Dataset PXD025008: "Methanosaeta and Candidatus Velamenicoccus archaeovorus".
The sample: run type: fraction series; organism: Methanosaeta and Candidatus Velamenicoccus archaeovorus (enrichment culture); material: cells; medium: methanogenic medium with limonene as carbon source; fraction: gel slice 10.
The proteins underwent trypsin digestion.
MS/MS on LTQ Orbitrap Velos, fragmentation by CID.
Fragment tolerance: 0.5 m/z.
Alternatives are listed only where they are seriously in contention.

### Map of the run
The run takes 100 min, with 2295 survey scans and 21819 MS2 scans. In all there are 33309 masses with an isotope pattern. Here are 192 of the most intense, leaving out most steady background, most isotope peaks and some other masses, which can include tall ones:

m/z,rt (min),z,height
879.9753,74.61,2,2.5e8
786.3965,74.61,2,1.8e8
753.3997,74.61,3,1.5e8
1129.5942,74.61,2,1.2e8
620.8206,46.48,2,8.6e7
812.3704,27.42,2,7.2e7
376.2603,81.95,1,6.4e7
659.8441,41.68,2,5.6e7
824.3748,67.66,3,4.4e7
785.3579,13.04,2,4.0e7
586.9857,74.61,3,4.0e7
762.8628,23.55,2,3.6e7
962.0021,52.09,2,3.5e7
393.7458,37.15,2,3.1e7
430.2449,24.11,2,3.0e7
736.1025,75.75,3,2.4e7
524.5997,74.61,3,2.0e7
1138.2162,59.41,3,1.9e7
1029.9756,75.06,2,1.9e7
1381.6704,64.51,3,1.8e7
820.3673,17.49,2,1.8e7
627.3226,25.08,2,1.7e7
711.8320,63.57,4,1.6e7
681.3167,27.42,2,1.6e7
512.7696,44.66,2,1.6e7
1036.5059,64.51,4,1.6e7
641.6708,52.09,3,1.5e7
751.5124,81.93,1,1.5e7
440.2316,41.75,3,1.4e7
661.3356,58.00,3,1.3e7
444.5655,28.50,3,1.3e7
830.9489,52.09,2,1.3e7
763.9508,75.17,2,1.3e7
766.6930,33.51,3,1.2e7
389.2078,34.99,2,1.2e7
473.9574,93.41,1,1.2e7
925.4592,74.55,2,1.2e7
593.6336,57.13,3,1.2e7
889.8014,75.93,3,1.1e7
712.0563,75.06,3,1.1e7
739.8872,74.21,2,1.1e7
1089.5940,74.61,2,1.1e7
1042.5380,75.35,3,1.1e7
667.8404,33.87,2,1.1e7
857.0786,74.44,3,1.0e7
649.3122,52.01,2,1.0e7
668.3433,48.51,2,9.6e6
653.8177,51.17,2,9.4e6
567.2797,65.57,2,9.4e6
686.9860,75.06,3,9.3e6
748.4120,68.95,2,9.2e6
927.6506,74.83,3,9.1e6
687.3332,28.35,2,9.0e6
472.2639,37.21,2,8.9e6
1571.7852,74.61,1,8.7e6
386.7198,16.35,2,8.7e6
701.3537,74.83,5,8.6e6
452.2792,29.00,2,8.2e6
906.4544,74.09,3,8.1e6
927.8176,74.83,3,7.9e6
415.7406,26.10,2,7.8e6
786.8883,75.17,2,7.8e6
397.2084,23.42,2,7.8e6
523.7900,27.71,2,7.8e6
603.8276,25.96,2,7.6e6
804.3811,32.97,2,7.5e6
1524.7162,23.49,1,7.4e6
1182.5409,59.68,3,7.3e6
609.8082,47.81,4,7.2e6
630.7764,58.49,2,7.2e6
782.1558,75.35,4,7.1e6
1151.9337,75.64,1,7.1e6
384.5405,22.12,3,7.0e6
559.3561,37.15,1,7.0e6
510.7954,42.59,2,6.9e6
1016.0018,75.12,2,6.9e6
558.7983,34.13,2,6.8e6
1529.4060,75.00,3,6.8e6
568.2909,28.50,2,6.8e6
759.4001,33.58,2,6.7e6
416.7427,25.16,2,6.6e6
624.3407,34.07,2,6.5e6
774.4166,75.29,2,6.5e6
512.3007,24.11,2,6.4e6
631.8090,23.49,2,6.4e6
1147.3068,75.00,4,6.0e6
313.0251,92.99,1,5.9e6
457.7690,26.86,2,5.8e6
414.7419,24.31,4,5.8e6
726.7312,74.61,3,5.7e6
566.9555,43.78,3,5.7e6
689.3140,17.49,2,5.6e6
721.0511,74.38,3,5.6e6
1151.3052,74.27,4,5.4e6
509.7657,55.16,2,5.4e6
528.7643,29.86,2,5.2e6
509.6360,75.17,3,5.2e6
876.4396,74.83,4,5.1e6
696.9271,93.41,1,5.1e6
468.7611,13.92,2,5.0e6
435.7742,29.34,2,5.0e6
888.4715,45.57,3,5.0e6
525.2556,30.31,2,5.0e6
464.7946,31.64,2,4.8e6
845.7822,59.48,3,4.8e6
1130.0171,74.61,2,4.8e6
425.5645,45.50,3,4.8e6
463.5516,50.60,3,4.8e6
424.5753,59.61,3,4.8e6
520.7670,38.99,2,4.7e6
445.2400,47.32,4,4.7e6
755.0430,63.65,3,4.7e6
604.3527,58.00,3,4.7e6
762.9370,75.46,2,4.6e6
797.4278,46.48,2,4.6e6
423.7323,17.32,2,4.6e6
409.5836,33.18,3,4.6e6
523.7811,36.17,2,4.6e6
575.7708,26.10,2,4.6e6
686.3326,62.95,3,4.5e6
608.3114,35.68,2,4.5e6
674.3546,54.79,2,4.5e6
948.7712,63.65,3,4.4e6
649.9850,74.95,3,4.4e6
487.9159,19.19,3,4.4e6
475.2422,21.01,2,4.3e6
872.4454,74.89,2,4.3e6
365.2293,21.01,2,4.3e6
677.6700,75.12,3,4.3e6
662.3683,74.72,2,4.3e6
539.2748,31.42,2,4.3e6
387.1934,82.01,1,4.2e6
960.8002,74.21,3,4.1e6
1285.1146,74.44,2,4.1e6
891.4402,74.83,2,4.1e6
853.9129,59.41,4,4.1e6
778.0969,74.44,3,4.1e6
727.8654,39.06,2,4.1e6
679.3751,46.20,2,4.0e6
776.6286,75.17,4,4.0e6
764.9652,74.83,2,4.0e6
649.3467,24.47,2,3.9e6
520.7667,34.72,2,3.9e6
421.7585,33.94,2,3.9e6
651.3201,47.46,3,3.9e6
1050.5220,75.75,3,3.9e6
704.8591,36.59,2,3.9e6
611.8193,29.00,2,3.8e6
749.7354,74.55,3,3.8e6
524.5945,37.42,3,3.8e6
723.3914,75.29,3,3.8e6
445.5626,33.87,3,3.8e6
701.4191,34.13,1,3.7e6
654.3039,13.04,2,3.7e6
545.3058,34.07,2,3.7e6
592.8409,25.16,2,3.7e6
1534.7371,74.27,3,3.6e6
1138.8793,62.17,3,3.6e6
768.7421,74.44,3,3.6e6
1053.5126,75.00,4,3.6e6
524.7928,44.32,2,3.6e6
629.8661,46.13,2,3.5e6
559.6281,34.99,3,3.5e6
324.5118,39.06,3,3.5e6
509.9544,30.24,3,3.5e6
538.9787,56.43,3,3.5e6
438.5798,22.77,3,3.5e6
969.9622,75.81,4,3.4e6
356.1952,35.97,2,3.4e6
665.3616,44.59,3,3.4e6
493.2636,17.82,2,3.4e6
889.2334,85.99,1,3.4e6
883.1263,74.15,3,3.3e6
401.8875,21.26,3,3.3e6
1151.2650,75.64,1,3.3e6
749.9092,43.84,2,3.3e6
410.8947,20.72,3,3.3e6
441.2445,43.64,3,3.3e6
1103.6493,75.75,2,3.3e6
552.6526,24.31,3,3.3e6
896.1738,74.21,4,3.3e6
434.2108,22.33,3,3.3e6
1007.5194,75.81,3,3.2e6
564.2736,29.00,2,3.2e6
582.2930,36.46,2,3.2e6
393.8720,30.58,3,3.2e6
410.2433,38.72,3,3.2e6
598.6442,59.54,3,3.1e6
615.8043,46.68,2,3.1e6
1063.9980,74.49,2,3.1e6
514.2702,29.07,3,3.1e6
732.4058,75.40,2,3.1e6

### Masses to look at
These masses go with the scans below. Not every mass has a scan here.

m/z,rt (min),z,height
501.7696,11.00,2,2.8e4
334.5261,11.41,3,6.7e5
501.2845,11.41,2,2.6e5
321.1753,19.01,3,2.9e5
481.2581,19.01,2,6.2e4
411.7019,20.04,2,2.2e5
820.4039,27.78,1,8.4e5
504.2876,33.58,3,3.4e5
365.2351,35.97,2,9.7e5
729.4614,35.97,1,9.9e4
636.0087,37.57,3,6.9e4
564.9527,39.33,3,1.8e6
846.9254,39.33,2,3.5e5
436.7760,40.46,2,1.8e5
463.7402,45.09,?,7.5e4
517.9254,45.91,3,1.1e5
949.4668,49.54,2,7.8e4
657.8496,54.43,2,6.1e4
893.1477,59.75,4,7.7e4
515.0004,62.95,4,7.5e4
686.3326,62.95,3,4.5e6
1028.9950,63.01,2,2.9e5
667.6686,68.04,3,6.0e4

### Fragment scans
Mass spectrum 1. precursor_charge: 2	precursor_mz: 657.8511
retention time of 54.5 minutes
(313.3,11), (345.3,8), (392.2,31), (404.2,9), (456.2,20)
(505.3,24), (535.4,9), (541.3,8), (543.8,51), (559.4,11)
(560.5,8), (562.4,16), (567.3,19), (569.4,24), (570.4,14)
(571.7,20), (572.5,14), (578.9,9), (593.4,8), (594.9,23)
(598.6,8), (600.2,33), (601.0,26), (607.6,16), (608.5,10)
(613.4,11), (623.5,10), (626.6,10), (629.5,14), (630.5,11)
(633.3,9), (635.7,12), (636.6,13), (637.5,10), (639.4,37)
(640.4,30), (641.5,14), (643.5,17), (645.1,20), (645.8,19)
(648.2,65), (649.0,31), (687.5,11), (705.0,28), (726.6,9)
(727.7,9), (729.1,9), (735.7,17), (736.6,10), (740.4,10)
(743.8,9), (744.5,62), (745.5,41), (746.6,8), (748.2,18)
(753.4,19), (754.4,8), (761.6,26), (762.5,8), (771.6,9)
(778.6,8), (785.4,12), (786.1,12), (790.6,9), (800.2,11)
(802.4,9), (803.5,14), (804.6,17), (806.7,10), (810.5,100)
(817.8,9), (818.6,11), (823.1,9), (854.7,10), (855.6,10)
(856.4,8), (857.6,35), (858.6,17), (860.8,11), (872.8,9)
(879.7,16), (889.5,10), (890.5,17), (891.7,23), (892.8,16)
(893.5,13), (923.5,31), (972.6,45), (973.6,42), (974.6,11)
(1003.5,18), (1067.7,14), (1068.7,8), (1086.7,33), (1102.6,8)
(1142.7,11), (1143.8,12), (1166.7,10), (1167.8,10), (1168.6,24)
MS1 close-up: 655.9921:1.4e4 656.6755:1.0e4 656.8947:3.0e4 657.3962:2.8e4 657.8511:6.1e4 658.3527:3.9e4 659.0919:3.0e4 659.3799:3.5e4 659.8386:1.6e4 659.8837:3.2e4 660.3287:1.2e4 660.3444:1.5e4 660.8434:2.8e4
Labelled peaks: 404.2: y4, 567.3: y5, 753.4: y7, 810.5: y8, 923.5: y9, 1086.7: y10, 543.8: y10(2+), 392.2: b3, 505.3: b4, 562.4: b5, 1168.6: b11, 893.5: b8-18, 754.4: y7 isotope
First choice: DIYIGVSYSGIK (secure, 99%)

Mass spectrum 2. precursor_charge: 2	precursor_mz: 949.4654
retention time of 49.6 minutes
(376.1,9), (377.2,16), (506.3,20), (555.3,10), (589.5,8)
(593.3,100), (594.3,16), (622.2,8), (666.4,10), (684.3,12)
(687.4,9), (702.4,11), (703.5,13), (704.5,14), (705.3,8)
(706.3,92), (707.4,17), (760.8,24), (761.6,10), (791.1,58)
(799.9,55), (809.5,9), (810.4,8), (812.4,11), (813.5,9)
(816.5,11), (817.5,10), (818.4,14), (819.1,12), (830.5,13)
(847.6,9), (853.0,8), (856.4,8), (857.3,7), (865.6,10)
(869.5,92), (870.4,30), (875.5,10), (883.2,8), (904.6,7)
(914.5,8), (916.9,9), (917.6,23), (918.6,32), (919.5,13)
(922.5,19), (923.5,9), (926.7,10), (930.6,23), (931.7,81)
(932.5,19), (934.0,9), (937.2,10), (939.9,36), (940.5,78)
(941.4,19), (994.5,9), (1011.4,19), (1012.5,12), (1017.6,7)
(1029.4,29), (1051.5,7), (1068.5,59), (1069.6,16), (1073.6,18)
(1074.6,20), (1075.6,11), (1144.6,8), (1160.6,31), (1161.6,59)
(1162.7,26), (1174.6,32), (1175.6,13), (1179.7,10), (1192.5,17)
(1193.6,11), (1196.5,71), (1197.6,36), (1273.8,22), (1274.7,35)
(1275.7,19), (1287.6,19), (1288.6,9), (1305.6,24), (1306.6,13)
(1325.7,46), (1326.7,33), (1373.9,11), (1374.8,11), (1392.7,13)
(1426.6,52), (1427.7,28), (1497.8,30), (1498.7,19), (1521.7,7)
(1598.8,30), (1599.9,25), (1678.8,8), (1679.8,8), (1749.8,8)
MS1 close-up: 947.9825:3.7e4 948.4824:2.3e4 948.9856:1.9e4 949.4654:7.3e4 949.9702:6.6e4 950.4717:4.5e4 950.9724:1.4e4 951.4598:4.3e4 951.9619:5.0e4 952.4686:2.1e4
Labelled peaks: 377.2: y3, 506.3: y4, 593.3: y5, 706.3: y6, 869.5: y7, 1068.5: y9, 1196.5: y10, 1325.7: y11, 1426.6: y12, 1497.8: y13, 1598.8: y14, 799.9: y14(2+), 856.4: y15(2+), 702.4: b6, 830.5: b7, 1029.4: b9, 1192.5: b10, 1305.6: b11, 1392.7: b12, 1521.7: b13, 1051.5: y9-17, 555.3: b5-18, 684.3: b6-18, 812.4: b7-18, 1011.4: b9-18, 1174.6: b10-18, 1287.6: b11-18, 594.3: y5 isotope, 707.4: y6 isotope, 870.4: y7 isotope, 1069.6: y9 isotope, 1175.6: b10-18 isotope, 1193.6: b10 isotope, 1197.6: y10 isotope, 1306.6: b11 isotope, 1326.7: y11 isotope, 1427.7: y12 isotope, 1498.7: y13 isotope, 1599.9: y14 isotope
First choice: WLTATEQQAYLSETTR (secure, 99%)

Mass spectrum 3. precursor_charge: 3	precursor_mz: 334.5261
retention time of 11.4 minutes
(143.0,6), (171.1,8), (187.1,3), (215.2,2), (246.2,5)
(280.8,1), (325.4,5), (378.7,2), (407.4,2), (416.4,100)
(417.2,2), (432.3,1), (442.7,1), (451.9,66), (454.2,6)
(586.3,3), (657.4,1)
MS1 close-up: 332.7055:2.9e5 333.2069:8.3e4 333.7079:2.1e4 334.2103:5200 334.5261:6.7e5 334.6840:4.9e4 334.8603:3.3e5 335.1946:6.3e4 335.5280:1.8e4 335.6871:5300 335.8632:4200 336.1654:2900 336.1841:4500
Labelled peaks: 246.2: y2, 432.3: y4, 416.4: y8(2+), 451.9: y9(2+), 171.1: b2, 143.0: a2
First choice: VAGVDKGEVK (secure, 99%)

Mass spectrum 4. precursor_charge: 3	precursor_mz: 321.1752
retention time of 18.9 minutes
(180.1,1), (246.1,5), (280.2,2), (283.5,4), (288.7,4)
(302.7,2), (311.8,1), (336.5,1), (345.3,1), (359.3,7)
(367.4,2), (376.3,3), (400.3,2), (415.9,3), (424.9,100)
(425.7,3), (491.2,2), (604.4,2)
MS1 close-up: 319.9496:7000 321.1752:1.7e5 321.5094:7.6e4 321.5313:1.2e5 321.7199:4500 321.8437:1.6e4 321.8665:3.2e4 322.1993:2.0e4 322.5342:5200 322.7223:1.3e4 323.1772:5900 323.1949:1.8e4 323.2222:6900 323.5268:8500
Labelled peaks: 376.3: y6(2+), 424.9: y7(2+), 302.7: y5-18(2+), 415.9: y7-18(2+)
First choice: IPEGDKFR (secure, 99%)

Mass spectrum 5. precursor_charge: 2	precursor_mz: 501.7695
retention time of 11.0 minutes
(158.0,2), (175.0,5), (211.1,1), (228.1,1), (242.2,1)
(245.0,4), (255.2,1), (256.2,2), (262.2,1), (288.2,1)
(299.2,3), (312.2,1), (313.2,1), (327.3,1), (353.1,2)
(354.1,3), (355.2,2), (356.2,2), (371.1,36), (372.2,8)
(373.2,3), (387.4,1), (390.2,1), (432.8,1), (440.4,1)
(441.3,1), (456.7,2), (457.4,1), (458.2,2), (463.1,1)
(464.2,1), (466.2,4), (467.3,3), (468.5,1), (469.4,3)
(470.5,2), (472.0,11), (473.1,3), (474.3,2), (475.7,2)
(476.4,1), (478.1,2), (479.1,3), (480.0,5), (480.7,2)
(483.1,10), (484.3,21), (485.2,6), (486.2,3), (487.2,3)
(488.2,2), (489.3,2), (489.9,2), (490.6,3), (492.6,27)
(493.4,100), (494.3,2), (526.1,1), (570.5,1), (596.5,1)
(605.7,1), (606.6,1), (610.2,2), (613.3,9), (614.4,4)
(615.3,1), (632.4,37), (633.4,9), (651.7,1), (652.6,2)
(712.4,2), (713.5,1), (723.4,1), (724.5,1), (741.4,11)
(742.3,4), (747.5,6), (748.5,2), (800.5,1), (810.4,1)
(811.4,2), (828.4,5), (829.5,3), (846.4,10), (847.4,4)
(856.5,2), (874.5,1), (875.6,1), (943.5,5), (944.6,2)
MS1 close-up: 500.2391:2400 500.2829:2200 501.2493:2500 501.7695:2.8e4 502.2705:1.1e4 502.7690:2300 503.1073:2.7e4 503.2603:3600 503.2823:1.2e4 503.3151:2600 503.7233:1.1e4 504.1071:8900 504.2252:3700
Labelled peaks: 175.0: y1, 632.4: y5, 747.5: y6, 846.4: y7, 256.2: b2, 371.1: b3, 613.3: b5, 741.4: b6, 245.0: y2-17, 354.1: b3-17, 483.1: b4-17, 492.6: precursor-18(2+), 633.4: y5 isotope, 742.3: b6 isotope, 748.5: y6 isotope, 847.4: y7 isotope
First choice: RVDEIQSR (secure, 99%)

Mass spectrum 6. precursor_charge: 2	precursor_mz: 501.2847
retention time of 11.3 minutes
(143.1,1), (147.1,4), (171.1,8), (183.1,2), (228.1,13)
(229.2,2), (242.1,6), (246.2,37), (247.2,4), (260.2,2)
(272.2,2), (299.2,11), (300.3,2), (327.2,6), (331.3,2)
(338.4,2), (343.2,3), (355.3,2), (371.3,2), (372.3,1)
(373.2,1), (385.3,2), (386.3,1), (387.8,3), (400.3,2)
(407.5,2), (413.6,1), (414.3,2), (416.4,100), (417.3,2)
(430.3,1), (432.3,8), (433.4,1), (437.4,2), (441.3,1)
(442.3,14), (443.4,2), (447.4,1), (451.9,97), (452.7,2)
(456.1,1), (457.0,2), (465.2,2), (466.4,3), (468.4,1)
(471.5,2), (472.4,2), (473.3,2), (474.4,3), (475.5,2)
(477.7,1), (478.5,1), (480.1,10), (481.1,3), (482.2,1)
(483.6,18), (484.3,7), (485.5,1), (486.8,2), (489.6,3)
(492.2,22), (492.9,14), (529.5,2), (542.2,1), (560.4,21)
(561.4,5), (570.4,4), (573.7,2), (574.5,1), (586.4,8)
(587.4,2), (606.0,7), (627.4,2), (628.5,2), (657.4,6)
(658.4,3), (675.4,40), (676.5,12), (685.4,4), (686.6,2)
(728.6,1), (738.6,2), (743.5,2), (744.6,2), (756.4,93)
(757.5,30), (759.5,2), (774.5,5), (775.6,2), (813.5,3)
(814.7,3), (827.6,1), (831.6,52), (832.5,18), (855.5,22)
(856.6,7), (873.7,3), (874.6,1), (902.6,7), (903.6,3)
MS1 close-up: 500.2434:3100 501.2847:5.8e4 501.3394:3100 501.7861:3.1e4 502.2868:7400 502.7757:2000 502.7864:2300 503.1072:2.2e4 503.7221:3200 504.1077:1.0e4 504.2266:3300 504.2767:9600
The same neutral mass as scan 3, at another charge and at about the same time. Recurring here: that scan's b2, y2, y4, y8(2+) and y9(2+).
Labelled peaks: 147.1: y1, 246.2: y2, 432.3: y4, 560.4: y5, 675.4: y6, 774.5: y7, 831.6: y8, 416.4: y8(2+), 902.6: y9, 451.9: y9(2+), 171.1: b2, 228.1: b3, 327.2: b4, 442.3: b5, 570.4: b6, 627.4: b7, 756.4: b8, 855.5: b9, 657.4: y6-18, 813.5: y8-18, 299.2: a4, 492.2: precursor-18(2+), 433.4: y4 isotope, 443.4: b5 isotope, 561.4: y5 isotope, 676.5: y6 isotope, 757.5: b8 isotope, 775.6: y7 isotope, 832.5: y8 isotope, 856.6: b9 isotope, 903.6: y9 isotope
First choice: VAGVDKGEVK (secure, 99%)

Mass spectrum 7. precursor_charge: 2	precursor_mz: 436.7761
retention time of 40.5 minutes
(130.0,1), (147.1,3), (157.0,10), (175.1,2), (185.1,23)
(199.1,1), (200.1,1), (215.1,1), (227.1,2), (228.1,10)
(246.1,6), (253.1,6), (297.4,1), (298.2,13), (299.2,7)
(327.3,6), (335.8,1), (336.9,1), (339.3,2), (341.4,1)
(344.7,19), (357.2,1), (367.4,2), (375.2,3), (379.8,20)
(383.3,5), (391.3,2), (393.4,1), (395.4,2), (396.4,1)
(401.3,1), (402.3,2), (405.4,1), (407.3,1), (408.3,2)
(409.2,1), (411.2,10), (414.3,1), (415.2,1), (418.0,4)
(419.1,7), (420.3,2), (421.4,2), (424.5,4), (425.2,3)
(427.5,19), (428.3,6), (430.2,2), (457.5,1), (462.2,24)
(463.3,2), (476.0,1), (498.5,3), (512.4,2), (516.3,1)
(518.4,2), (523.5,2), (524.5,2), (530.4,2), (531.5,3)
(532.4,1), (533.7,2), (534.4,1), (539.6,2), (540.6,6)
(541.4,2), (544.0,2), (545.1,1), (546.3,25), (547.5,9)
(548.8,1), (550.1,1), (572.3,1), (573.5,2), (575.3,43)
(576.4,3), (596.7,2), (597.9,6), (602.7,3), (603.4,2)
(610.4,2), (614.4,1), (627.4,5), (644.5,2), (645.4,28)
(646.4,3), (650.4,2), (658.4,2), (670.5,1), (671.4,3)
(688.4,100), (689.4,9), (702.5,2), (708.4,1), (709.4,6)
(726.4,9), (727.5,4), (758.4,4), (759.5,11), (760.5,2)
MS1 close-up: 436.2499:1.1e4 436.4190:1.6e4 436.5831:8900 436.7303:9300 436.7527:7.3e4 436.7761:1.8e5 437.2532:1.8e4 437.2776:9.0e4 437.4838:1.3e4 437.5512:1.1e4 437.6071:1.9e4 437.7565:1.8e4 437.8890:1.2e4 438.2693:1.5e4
Labelled peaks: 147.1: y1, 246.1: y2, 375.2: y3, 462.2: y4, 575.3: y5, 688.4: y6, 344.7: y6(2+), 759.5: y7, 185.1: b2, 298.2: b3, 411.2: b4, 627.4: b6, 726.4: b7, 228.1: y2-18, 671.4: y6-17, 157.0: a2, 383.3: a4, 463.3: y4 isotope, 576.4: y5 isotope, 689.4: y6 isotope, 727.5: b7 isotope, 760.5: y7 isotope
First choice: LAILSEVK (secure, 99%)

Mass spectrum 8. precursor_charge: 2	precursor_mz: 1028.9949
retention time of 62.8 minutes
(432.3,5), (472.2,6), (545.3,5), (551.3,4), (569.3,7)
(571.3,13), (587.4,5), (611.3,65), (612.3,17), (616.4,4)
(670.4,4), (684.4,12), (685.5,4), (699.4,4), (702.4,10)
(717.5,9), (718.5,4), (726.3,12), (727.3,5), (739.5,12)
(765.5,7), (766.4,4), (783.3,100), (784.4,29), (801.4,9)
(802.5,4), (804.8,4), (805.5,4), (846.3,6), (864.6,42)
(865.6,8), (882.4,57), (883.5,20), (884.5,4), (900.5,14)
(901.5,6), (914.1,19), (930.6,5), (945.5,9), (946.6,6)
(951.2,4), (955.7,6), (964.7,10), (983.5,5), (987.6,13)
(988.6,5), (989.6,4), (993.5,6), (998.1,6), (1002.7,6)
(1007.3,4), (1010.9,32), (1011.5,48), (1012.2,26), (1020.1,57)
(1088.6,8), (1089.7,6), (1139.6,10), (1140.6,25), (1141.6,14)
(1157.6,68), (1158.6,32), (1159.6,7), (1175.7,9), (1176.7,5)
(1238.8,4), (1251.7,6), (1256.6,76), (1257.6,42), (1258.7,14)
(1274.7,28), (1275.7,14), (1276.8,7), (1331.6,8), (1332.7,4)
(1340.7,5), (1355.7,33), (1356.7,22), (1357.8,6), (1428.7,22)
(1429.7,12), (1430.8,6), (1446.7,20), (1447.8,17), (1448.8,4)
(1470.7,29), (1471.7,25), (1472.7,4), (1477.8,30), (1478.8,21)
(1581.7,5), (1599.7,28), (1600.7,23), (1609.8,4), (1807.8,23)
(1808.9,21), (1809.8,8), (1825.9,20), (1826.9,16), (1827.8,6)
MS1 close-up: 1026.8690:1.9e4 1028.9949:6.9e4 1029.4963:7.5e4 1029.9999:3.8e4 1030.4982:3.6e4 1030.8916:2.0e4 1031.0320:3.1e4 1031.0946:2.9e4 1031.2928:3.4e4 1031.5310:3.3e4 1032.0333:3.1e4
Labelled peaks: 611.3: y5, 726.3: y6, 783.3: y7, 882.4: y8, 1157.6: y10, 1256.6: y11, 1355.7: y12, 1470.7: y13, 1599.7: y14, 864.6: y15(2+), 1826.9: y16, 914.1: y16(2+), 964.7: y17(2+), 587.4: b5, 702.4: b6, 801.4: b7, 900.5: b8, 1175.7: b10, 1274.7: b11, 1331.6: b12, 1446.7: b13, 1609.8: b14, 1825.9: b16, 1139.6: y10-18, 1140.6: y10-17, 1581.7: y14-18, 569.3: b5-18, 684.4: b6-18, 1428.7: b13-18, 1807.8: b16-18, 1011.5: b9-17 or y9-18, 1020.1: precursor-18(2+), 612.3: y5 isotope, 727.3: y6 isotope, 802.5: b7 isotope, 901.5: b8 isotope, 1141.6: y10-17 isotope, 1158.6: y10 isotope, 1176.7: b10 isotope, 1257.6: y11 isotope, 1275.7: b11 isotope, 1332.7: b12 isotope, 1356.7: y12 isotope, 1447.8: b13 isotope, 1471.7: y13 isotope, 1600.7: y14 isotope, 1827.8: y16 isotope
First choice: ETVKEDVVQFVGDYTDGR (secure, 99%)

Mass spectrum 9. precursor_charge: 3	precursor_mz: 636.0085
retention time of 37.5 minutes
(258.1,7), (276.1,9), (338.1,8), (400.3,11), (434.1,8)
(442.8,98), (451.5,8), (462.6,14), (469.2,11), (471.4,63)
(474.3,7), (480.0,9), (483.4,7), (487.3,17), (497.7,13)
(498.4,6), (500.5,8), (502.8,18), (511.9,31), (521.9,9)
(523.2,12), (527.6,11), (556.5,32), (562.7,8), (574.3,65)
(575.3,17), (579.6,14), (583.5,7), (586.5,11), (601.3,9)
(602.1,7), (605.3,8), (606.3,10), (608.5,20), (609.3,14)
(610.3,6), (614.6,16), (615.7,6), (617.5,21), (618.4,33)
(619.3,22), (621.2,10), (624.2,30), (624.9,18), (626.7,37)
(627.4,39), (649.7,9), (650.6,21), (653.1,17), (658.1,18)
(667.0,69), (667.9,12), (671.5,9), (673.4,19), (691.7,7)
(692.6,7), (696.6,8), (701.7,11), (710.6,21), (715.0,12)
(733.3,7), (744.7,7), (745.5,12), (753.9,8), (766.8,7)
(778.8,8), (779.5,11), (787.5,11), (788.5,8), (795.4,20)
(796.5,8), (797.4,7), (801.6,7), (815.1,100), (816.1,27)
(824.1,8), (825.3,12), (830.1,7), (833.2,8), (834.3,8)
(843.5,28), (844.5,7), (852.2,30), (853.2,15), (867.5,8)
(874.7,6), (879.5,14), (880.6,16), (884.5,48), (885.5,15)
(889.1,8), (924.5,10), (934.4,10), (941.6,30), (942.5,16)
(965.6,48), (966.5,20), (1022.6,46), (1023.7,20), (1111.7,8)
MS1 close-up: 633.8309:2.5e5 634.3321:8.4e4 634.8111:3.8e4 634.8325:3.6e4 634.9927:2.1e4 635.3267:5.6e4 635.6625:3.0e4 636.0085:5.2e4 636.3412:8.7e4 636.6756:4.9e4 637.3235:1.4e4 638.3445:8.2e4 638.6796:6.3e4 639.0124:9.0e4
Labelled peaks: 400.3: y4, 487.3: y5, 574.3: y6, 673.4: y7, 787.5: y8, 884.5: y9, 442.8: y9(2+), 941.6: y10, 471.4: y10(2+), 1111.7: y12, 556.5: y12(2+), 649.7: y14(2+), 833.2: y17(2+), 795.4: b7, 965.6: b9, 483.4: b9(2+), 1022.6: b10, 511.9: b10(2+), 617.5: b12(2+), 667.0: b13(2+), 710.6: b14(2+), 753.9: b15(2+), 852.2: b17(2+), 867.5: y9-17, 924.5: y10-17, 474.3: b9-18(2+), 608.5: b12-18(2+), 658.1: b13-18(2+), 880.6: b18(2+) or y18-18(2+), 575.3: y6 isotope, 788.5: y8 isotope, 796.5: b7 isotope, 885.5: y9 isotope, 942.5: y10 isotope, 966.5: b9 isotope, 1023.7: b10 isotope
First choice: KLYGM[Oxidation]SVGLGPNVSSPVGK (secure, 99%)

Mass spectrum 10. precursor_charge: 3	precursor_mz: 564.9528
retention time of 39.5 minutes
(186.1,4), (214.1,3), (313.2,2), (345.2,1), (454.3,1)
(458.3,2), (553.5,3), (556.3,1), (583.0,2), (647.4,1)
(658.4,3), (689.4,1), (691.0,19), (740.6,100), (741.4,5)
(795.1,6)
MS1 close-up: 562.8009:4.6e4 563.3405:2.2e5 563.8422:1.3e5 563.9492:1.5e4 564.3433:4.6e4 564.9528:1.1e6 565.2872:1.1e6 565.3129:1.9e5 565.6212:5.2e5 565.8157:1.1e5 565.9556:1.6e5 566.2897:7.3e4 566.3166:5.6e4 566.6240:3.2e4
Labelled peaks: 583.0: y10(2+), 691.0: y12(2+), 740.6: y13(2+), 214.1: b2, 313.2: b3, 658.4: b6-18, 186.1: a2
First choice: NVVSEFNVDPTESKK (probable, 90%)

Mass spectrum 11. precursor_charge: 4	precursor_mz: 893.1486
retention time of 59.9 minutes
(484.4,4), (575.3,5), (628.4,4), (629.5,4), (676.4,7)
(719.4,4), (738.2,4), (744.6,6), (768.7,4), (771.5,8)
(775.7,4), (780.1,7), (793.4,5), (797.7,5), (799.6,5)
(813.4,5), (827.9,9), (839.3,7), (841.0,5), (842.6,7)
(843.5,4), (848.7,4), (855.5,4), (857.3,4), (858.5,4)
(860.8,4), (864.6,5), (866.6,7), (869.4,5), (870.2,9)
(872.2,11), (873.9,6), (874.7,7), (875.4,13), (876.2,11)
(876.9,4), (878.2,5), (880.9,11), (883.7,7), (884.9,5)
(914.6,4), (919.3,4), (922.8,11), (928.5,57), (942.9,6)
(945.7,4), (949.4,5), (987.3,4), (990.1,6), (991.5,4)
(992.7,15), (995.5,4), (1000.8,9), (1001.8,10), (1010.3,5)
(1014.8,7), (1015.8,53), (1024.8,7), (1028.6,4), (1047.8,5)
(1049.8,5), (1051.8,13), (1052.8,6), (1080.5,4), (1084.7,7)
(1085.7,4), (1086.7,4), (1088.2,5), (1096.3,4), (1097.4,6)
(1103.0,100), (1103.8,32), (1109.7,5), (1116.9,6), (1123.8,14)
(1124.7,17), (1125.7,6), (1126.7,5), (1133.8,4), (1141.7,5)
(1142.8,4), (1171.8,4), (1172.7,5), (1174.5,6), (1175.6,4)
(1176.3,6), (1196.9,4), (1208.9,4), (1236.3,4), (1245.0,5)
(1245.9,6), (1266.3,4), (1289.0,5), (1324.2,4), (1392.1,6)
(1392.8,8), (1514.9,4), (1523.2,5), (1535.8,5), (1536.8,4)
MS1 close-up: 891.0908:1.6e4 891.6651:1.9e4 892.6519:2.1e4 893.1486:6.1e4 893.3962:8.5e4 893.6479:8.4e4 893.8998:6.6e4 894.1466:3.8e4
Labelled peaks: -
First choice: no reliable match

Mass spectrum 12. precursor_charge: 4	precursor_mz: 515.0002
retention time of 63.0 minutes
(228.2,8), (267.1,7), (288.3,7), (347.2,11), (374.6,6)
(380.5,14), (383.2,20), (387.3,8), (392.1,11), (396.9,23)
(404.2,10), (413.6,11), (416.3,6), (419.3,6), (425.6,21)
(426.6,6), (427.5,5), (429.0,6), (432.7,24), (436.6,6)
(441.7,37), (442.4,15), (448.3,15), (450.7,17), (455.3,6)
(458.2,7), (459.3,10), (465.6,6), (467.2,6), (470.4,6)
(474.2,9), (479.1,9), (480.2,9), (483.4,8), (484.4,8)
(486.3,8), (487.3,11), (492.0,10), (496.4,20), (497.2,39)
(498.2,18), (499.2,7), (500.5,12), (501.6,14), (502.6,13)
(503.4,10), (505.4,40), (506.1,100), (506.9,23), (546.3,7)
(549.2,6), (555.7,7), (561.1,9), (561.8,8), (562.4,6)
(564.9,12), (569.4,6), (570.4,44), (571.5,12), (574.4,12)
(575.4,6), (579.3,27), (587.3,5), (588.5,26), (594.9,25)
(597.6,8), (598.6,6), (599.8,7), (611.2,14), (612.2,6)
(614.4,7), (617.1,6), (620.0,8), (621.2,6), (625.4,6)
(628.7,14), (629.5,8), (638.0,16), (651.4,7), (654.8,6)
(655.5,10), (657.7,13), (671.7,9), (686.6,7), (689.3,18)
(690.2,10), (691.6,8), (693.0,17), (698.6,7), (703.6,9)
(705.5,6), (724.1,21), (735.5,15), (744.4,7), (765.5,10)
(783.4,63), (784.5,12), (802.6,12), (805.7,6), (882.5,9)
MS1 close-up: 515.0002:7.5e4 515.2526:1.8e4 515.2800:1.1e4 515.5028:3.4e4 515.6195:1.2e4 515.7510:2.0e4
Same neutral mass as scan 8, in a different charge state and at about the same time. Recurring here: that scan's b5, y5 and y7.
Labelled peaks: 347.2: y3, 448.3: y4, 611.2: y5, 783.4: y7, 441.7: y8(2+), 458.2: b4, 587.3: b5, 450.7: b8(2+), 588.5: b10(2+), 638.0: b11(2+), 724.1: b13(2+), 570.4: y10-18(2+) or b5-17, 579.3: y10(2+) or b10-18(2+), 628.7: y11(2+) or b11-18(2+), 882.5: y8 or b8-18, 612.2: y5 isotope, 784.5: y7 isotope
First choice: ETVKEDVVQFVGDYTDGR (secure, 99%)

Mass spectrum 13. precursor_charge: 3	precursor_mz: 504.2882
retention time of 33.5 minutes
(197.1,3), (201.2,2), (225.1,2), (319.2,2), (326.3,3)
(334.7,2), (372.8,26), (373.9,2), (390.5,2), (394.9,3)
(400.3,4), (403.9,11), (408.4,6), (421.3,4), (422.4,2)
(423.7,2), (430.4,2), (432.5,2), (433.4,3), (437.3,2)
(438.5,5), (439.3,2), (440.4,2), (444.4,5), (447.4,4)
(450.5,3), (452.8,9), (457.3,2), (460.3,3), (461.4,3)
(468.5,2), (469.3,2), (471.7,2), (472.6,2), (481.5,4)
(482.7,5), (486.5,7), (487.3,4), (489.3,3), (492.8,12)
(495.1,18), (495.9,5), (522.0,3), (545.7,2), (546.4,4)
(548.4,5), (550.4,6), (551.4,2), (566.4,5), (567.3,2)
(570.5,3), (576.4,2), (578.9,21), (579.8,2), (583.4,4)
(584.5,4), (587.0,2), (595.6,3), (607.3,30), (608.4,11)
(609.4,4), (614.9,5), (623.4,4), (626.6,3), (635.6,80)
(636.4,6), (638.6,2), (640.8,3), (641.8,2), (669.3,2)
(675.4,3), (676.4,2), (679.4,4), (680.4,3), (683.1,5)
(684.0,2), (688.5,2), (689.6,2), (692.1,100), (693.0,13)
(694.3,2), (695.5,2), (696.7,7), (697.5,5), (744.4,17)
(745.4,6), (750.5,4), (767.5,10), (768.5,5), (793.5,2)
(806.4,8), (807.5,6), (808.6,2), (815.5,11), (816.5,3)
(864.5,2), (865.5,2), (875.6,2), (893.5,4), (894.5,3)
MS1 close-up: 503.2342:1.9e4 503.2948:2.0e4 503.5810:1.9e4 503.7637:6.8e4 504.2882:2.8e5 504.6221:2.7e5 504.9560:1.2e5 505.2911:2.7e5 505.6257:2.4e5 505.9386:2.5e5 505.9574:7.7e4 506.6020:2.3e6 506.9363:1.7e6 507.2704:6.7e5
Labelled peaks: 421.3: y3, 550.4: y4, 607.3: y5, 744.4: y6, 372.8: y6(2+), 815.5: y7, 578.9: y10(2+), 635.6: y11(2+), 692.1: y12(2+), 469.3: b4, 583.4: b5, 767.5: b7, 452.8: b8(2+), 566.4: b5-17, 551.4: y4 isotope, 567.3: b5-17 isotope, 608.4: y5 isotope, 745.4: y6 isotope, 768.5: b7 isotope, 816.5: y7 isotope
First choice: KLINNIAHGEVFR (secure, 99%)

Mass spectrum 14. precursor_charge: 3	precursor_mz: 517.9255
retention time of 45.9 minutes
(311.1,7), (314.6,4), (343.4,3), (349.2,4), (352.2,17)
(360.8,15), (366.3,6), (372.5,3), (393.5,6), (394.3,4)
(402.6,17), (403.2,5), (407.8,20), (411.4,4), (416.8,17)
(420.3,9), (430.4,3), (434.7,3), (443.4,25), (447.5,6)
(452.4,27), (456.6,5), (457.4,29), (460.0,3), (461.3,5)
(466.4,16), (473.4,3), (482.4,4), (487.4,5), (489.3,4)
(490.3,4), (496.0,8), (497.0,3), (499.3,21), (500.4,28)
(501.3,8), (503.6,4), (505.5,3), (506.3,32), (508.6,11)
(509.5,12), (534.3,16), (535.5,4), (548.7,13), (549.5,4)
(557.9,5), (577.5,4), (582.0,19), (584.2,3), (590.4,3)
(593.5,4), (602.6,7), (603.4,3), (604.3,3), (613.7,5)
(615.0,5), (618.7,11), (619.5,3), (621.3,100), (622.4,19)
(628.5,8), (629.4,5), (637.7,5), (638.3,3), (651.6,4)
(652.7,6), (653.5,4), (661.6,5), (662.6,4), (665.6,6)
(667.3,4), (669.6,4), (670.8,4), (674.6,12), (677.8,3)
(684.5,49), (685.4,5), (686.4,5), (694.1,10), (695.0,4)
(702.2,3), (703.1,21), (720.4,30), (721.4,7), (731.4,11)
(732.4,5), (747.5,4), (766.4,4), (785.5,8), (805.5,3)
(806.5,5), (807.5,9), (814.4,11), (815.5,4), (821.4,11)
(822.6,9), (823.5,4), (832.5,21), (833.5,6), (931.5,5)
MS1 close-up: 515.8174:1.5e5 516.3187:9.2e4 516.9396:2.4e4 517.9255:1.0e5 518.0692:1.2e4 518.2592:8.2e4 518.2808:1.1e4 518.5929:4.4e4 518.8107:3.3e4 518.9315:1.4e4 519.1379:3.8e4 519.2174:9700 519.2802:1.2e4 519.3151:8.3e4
Labelled peaks: 349.2: y3, 420.3: y4, 534.3: y5, 621.3: y6, 720.4: y7, 360.8: y7(2+), 821.4: y8, 674.6: y12(2+), 703.1: y13(2+), 352.2: b3, 489.3: b4, 731.4: b6, 832.5: b7, 416.8: b7(2+), 931.5: b8, 466.4: b8(2+), 814.4: b7-18, 407.8: b7-18(2+), 457.4: b8-18(2+), 535.5: y5 isotope, 622.4: y6 isotope, 721.4: y7 isotope, 732.4: b6 isotope, 815.5: b7-18 isotope, 833.5: b7 isotope
First choice: FGFHELTVSNAAMK (secure, 99%)

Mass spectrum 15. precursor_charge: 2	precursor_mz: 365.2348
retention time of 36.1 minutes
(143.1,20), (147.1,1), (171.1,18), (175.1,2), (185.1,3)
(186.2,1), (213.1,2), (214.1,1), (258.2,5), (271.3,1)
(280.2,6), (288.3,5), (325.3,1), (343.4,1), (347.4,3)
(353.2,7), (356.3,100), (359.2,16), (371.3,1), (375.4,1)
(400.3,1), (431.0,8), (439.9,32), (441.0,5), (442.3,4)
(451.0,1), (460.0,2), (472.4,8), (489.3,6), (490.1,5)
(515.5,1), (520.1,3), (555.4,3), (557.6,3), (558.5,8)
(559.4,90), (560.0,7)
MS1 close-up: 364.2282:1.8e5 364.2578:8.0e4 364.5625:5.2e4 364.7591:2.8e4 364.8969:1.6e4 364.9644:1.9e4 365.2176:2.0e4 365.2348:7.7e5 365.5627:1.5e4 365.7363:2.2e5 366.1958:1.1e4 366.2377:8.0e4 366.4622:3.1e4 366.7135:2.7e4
Labelled peaks: 288.3: y2, 359.2: y3, 472.4: y4, 559.4: y5, 280.2: y5(2+), 171.1: b2, 258.2: b3, 371.3: b4, 442.3: b5, 555.4: b6, 353.2: b4-18, 143.1: a2, 356.3: precursor-18(2+)
First choice: GISLALR (probable, 85%); alternatively none of these (outside chance, 15%)

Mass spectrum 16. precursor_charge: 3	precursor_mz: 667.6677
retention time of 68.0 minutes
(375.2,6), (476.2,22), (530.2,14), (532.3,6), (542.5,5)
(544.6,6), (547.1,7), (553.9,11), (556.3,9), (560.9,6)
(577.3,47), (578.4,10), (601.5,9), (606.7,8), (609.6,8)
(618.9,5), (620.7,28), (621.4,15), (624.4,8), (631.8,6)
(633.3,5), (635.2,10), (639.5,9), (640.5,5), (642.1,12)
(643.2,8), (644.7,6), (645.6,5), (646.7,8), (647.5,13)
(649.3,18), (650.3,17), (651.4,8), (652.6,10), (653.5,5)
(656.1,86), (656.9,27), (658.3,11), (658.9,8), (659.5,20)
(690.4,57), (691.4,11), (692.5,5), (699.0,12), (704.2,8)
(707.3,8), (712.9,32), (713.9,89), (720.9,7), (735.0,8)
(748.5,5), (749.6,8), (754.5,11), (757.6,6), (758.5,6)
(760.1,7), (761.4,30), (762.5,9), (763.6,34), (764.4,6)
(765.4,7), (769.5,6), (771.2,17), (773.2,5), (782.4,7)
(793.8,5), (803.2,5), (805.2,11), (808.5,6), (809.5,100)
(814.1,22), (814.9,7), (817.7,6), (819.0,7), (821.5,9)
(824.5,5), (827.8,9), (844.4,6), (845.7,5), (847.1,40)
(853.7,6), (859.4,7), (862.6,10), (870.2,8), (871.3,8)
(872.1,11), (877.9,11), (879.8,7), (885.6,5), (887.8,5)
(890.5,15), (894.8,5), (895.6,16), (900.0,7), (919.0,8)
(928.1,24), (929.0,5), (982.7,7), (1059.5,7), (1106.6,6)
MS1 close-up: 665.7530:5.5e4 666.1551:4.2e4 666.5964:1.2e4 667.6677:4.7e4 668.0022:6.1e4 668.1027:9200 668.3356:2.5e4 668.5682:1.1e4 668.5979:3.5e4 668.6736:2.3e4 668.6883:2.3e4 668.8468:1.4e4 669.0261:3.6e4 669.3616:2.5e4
Labelled peaks: 375.2: y3, 476.2: y4, 577.3: y5, 690.4: y6, 761.4: y7, 890.5: y8, 1106.6: y10, 553.9: y10(2+), 782.4: b6, 556.3: b9(2+), 620.7: b10(2+), 656.1: b11(2+), 712.9: b12(2+), 763.6: b13(2+), 814.1: b14(2+), 928.1: b16(2+), 601.5: y11-18(2+), 647.5: b11-18(2+), 754.5: b13-18(2+), 862.6: b15-18(2+) or y15-18(2+), 578.4: y5 isotope, 691.4: y6 isotope, 762.5: y7 isotope
First choice: MKIM[Oxidation]DFLSEEAITTDLK (uncertain, 55%); alternatively M[Oxidation]KIMDFLSEEAITTDLK (uncertain, 45%)
The peaks do not settle the modification site.

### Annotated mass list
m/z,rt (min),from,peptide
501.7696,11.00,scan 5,RVDEIQSR
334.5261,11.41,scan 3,VAGVDKGEVK
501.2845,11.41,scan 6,VAGVDKGEVK
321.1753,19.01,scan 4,IPEGDKFR
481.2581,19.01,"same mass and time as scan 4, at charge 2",IPEGDKFR
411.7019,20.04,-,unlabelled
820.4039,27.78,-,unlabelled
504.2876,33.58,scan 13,KLINNIAHGEVFR
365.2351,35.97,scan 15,GISLALR
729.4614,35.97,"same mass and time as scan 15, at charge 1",GISLALR
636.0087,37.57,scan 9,KLYGM[Oxidation]SVGLGPNVSSPVGK
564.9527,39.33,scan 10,NVVSEFNVDPTESKK
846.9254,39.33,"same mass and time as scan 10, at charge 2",NVVSEFNVDPTESKK
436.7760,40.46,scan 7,LAILSEVK
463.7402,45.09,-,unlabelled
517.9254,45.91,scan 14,FGFHELTVSNAAMK
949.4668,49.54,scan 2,WLTATEQQAYLSETTR
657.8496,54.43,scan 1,DIYIGVSYSGIK
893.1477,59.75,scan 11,unlabelled
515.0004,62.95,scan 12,ETVKEDVVQFVGDYTDGR
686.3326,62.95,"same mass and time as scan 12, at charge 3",ETVKEDVVQFVGDYTDGR
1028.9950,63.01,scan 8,ETVKEDVVQFVGDYTDGR
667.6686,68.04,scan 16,MKIM[Oxidation]DFLSEEAITTDLK (site uncertain)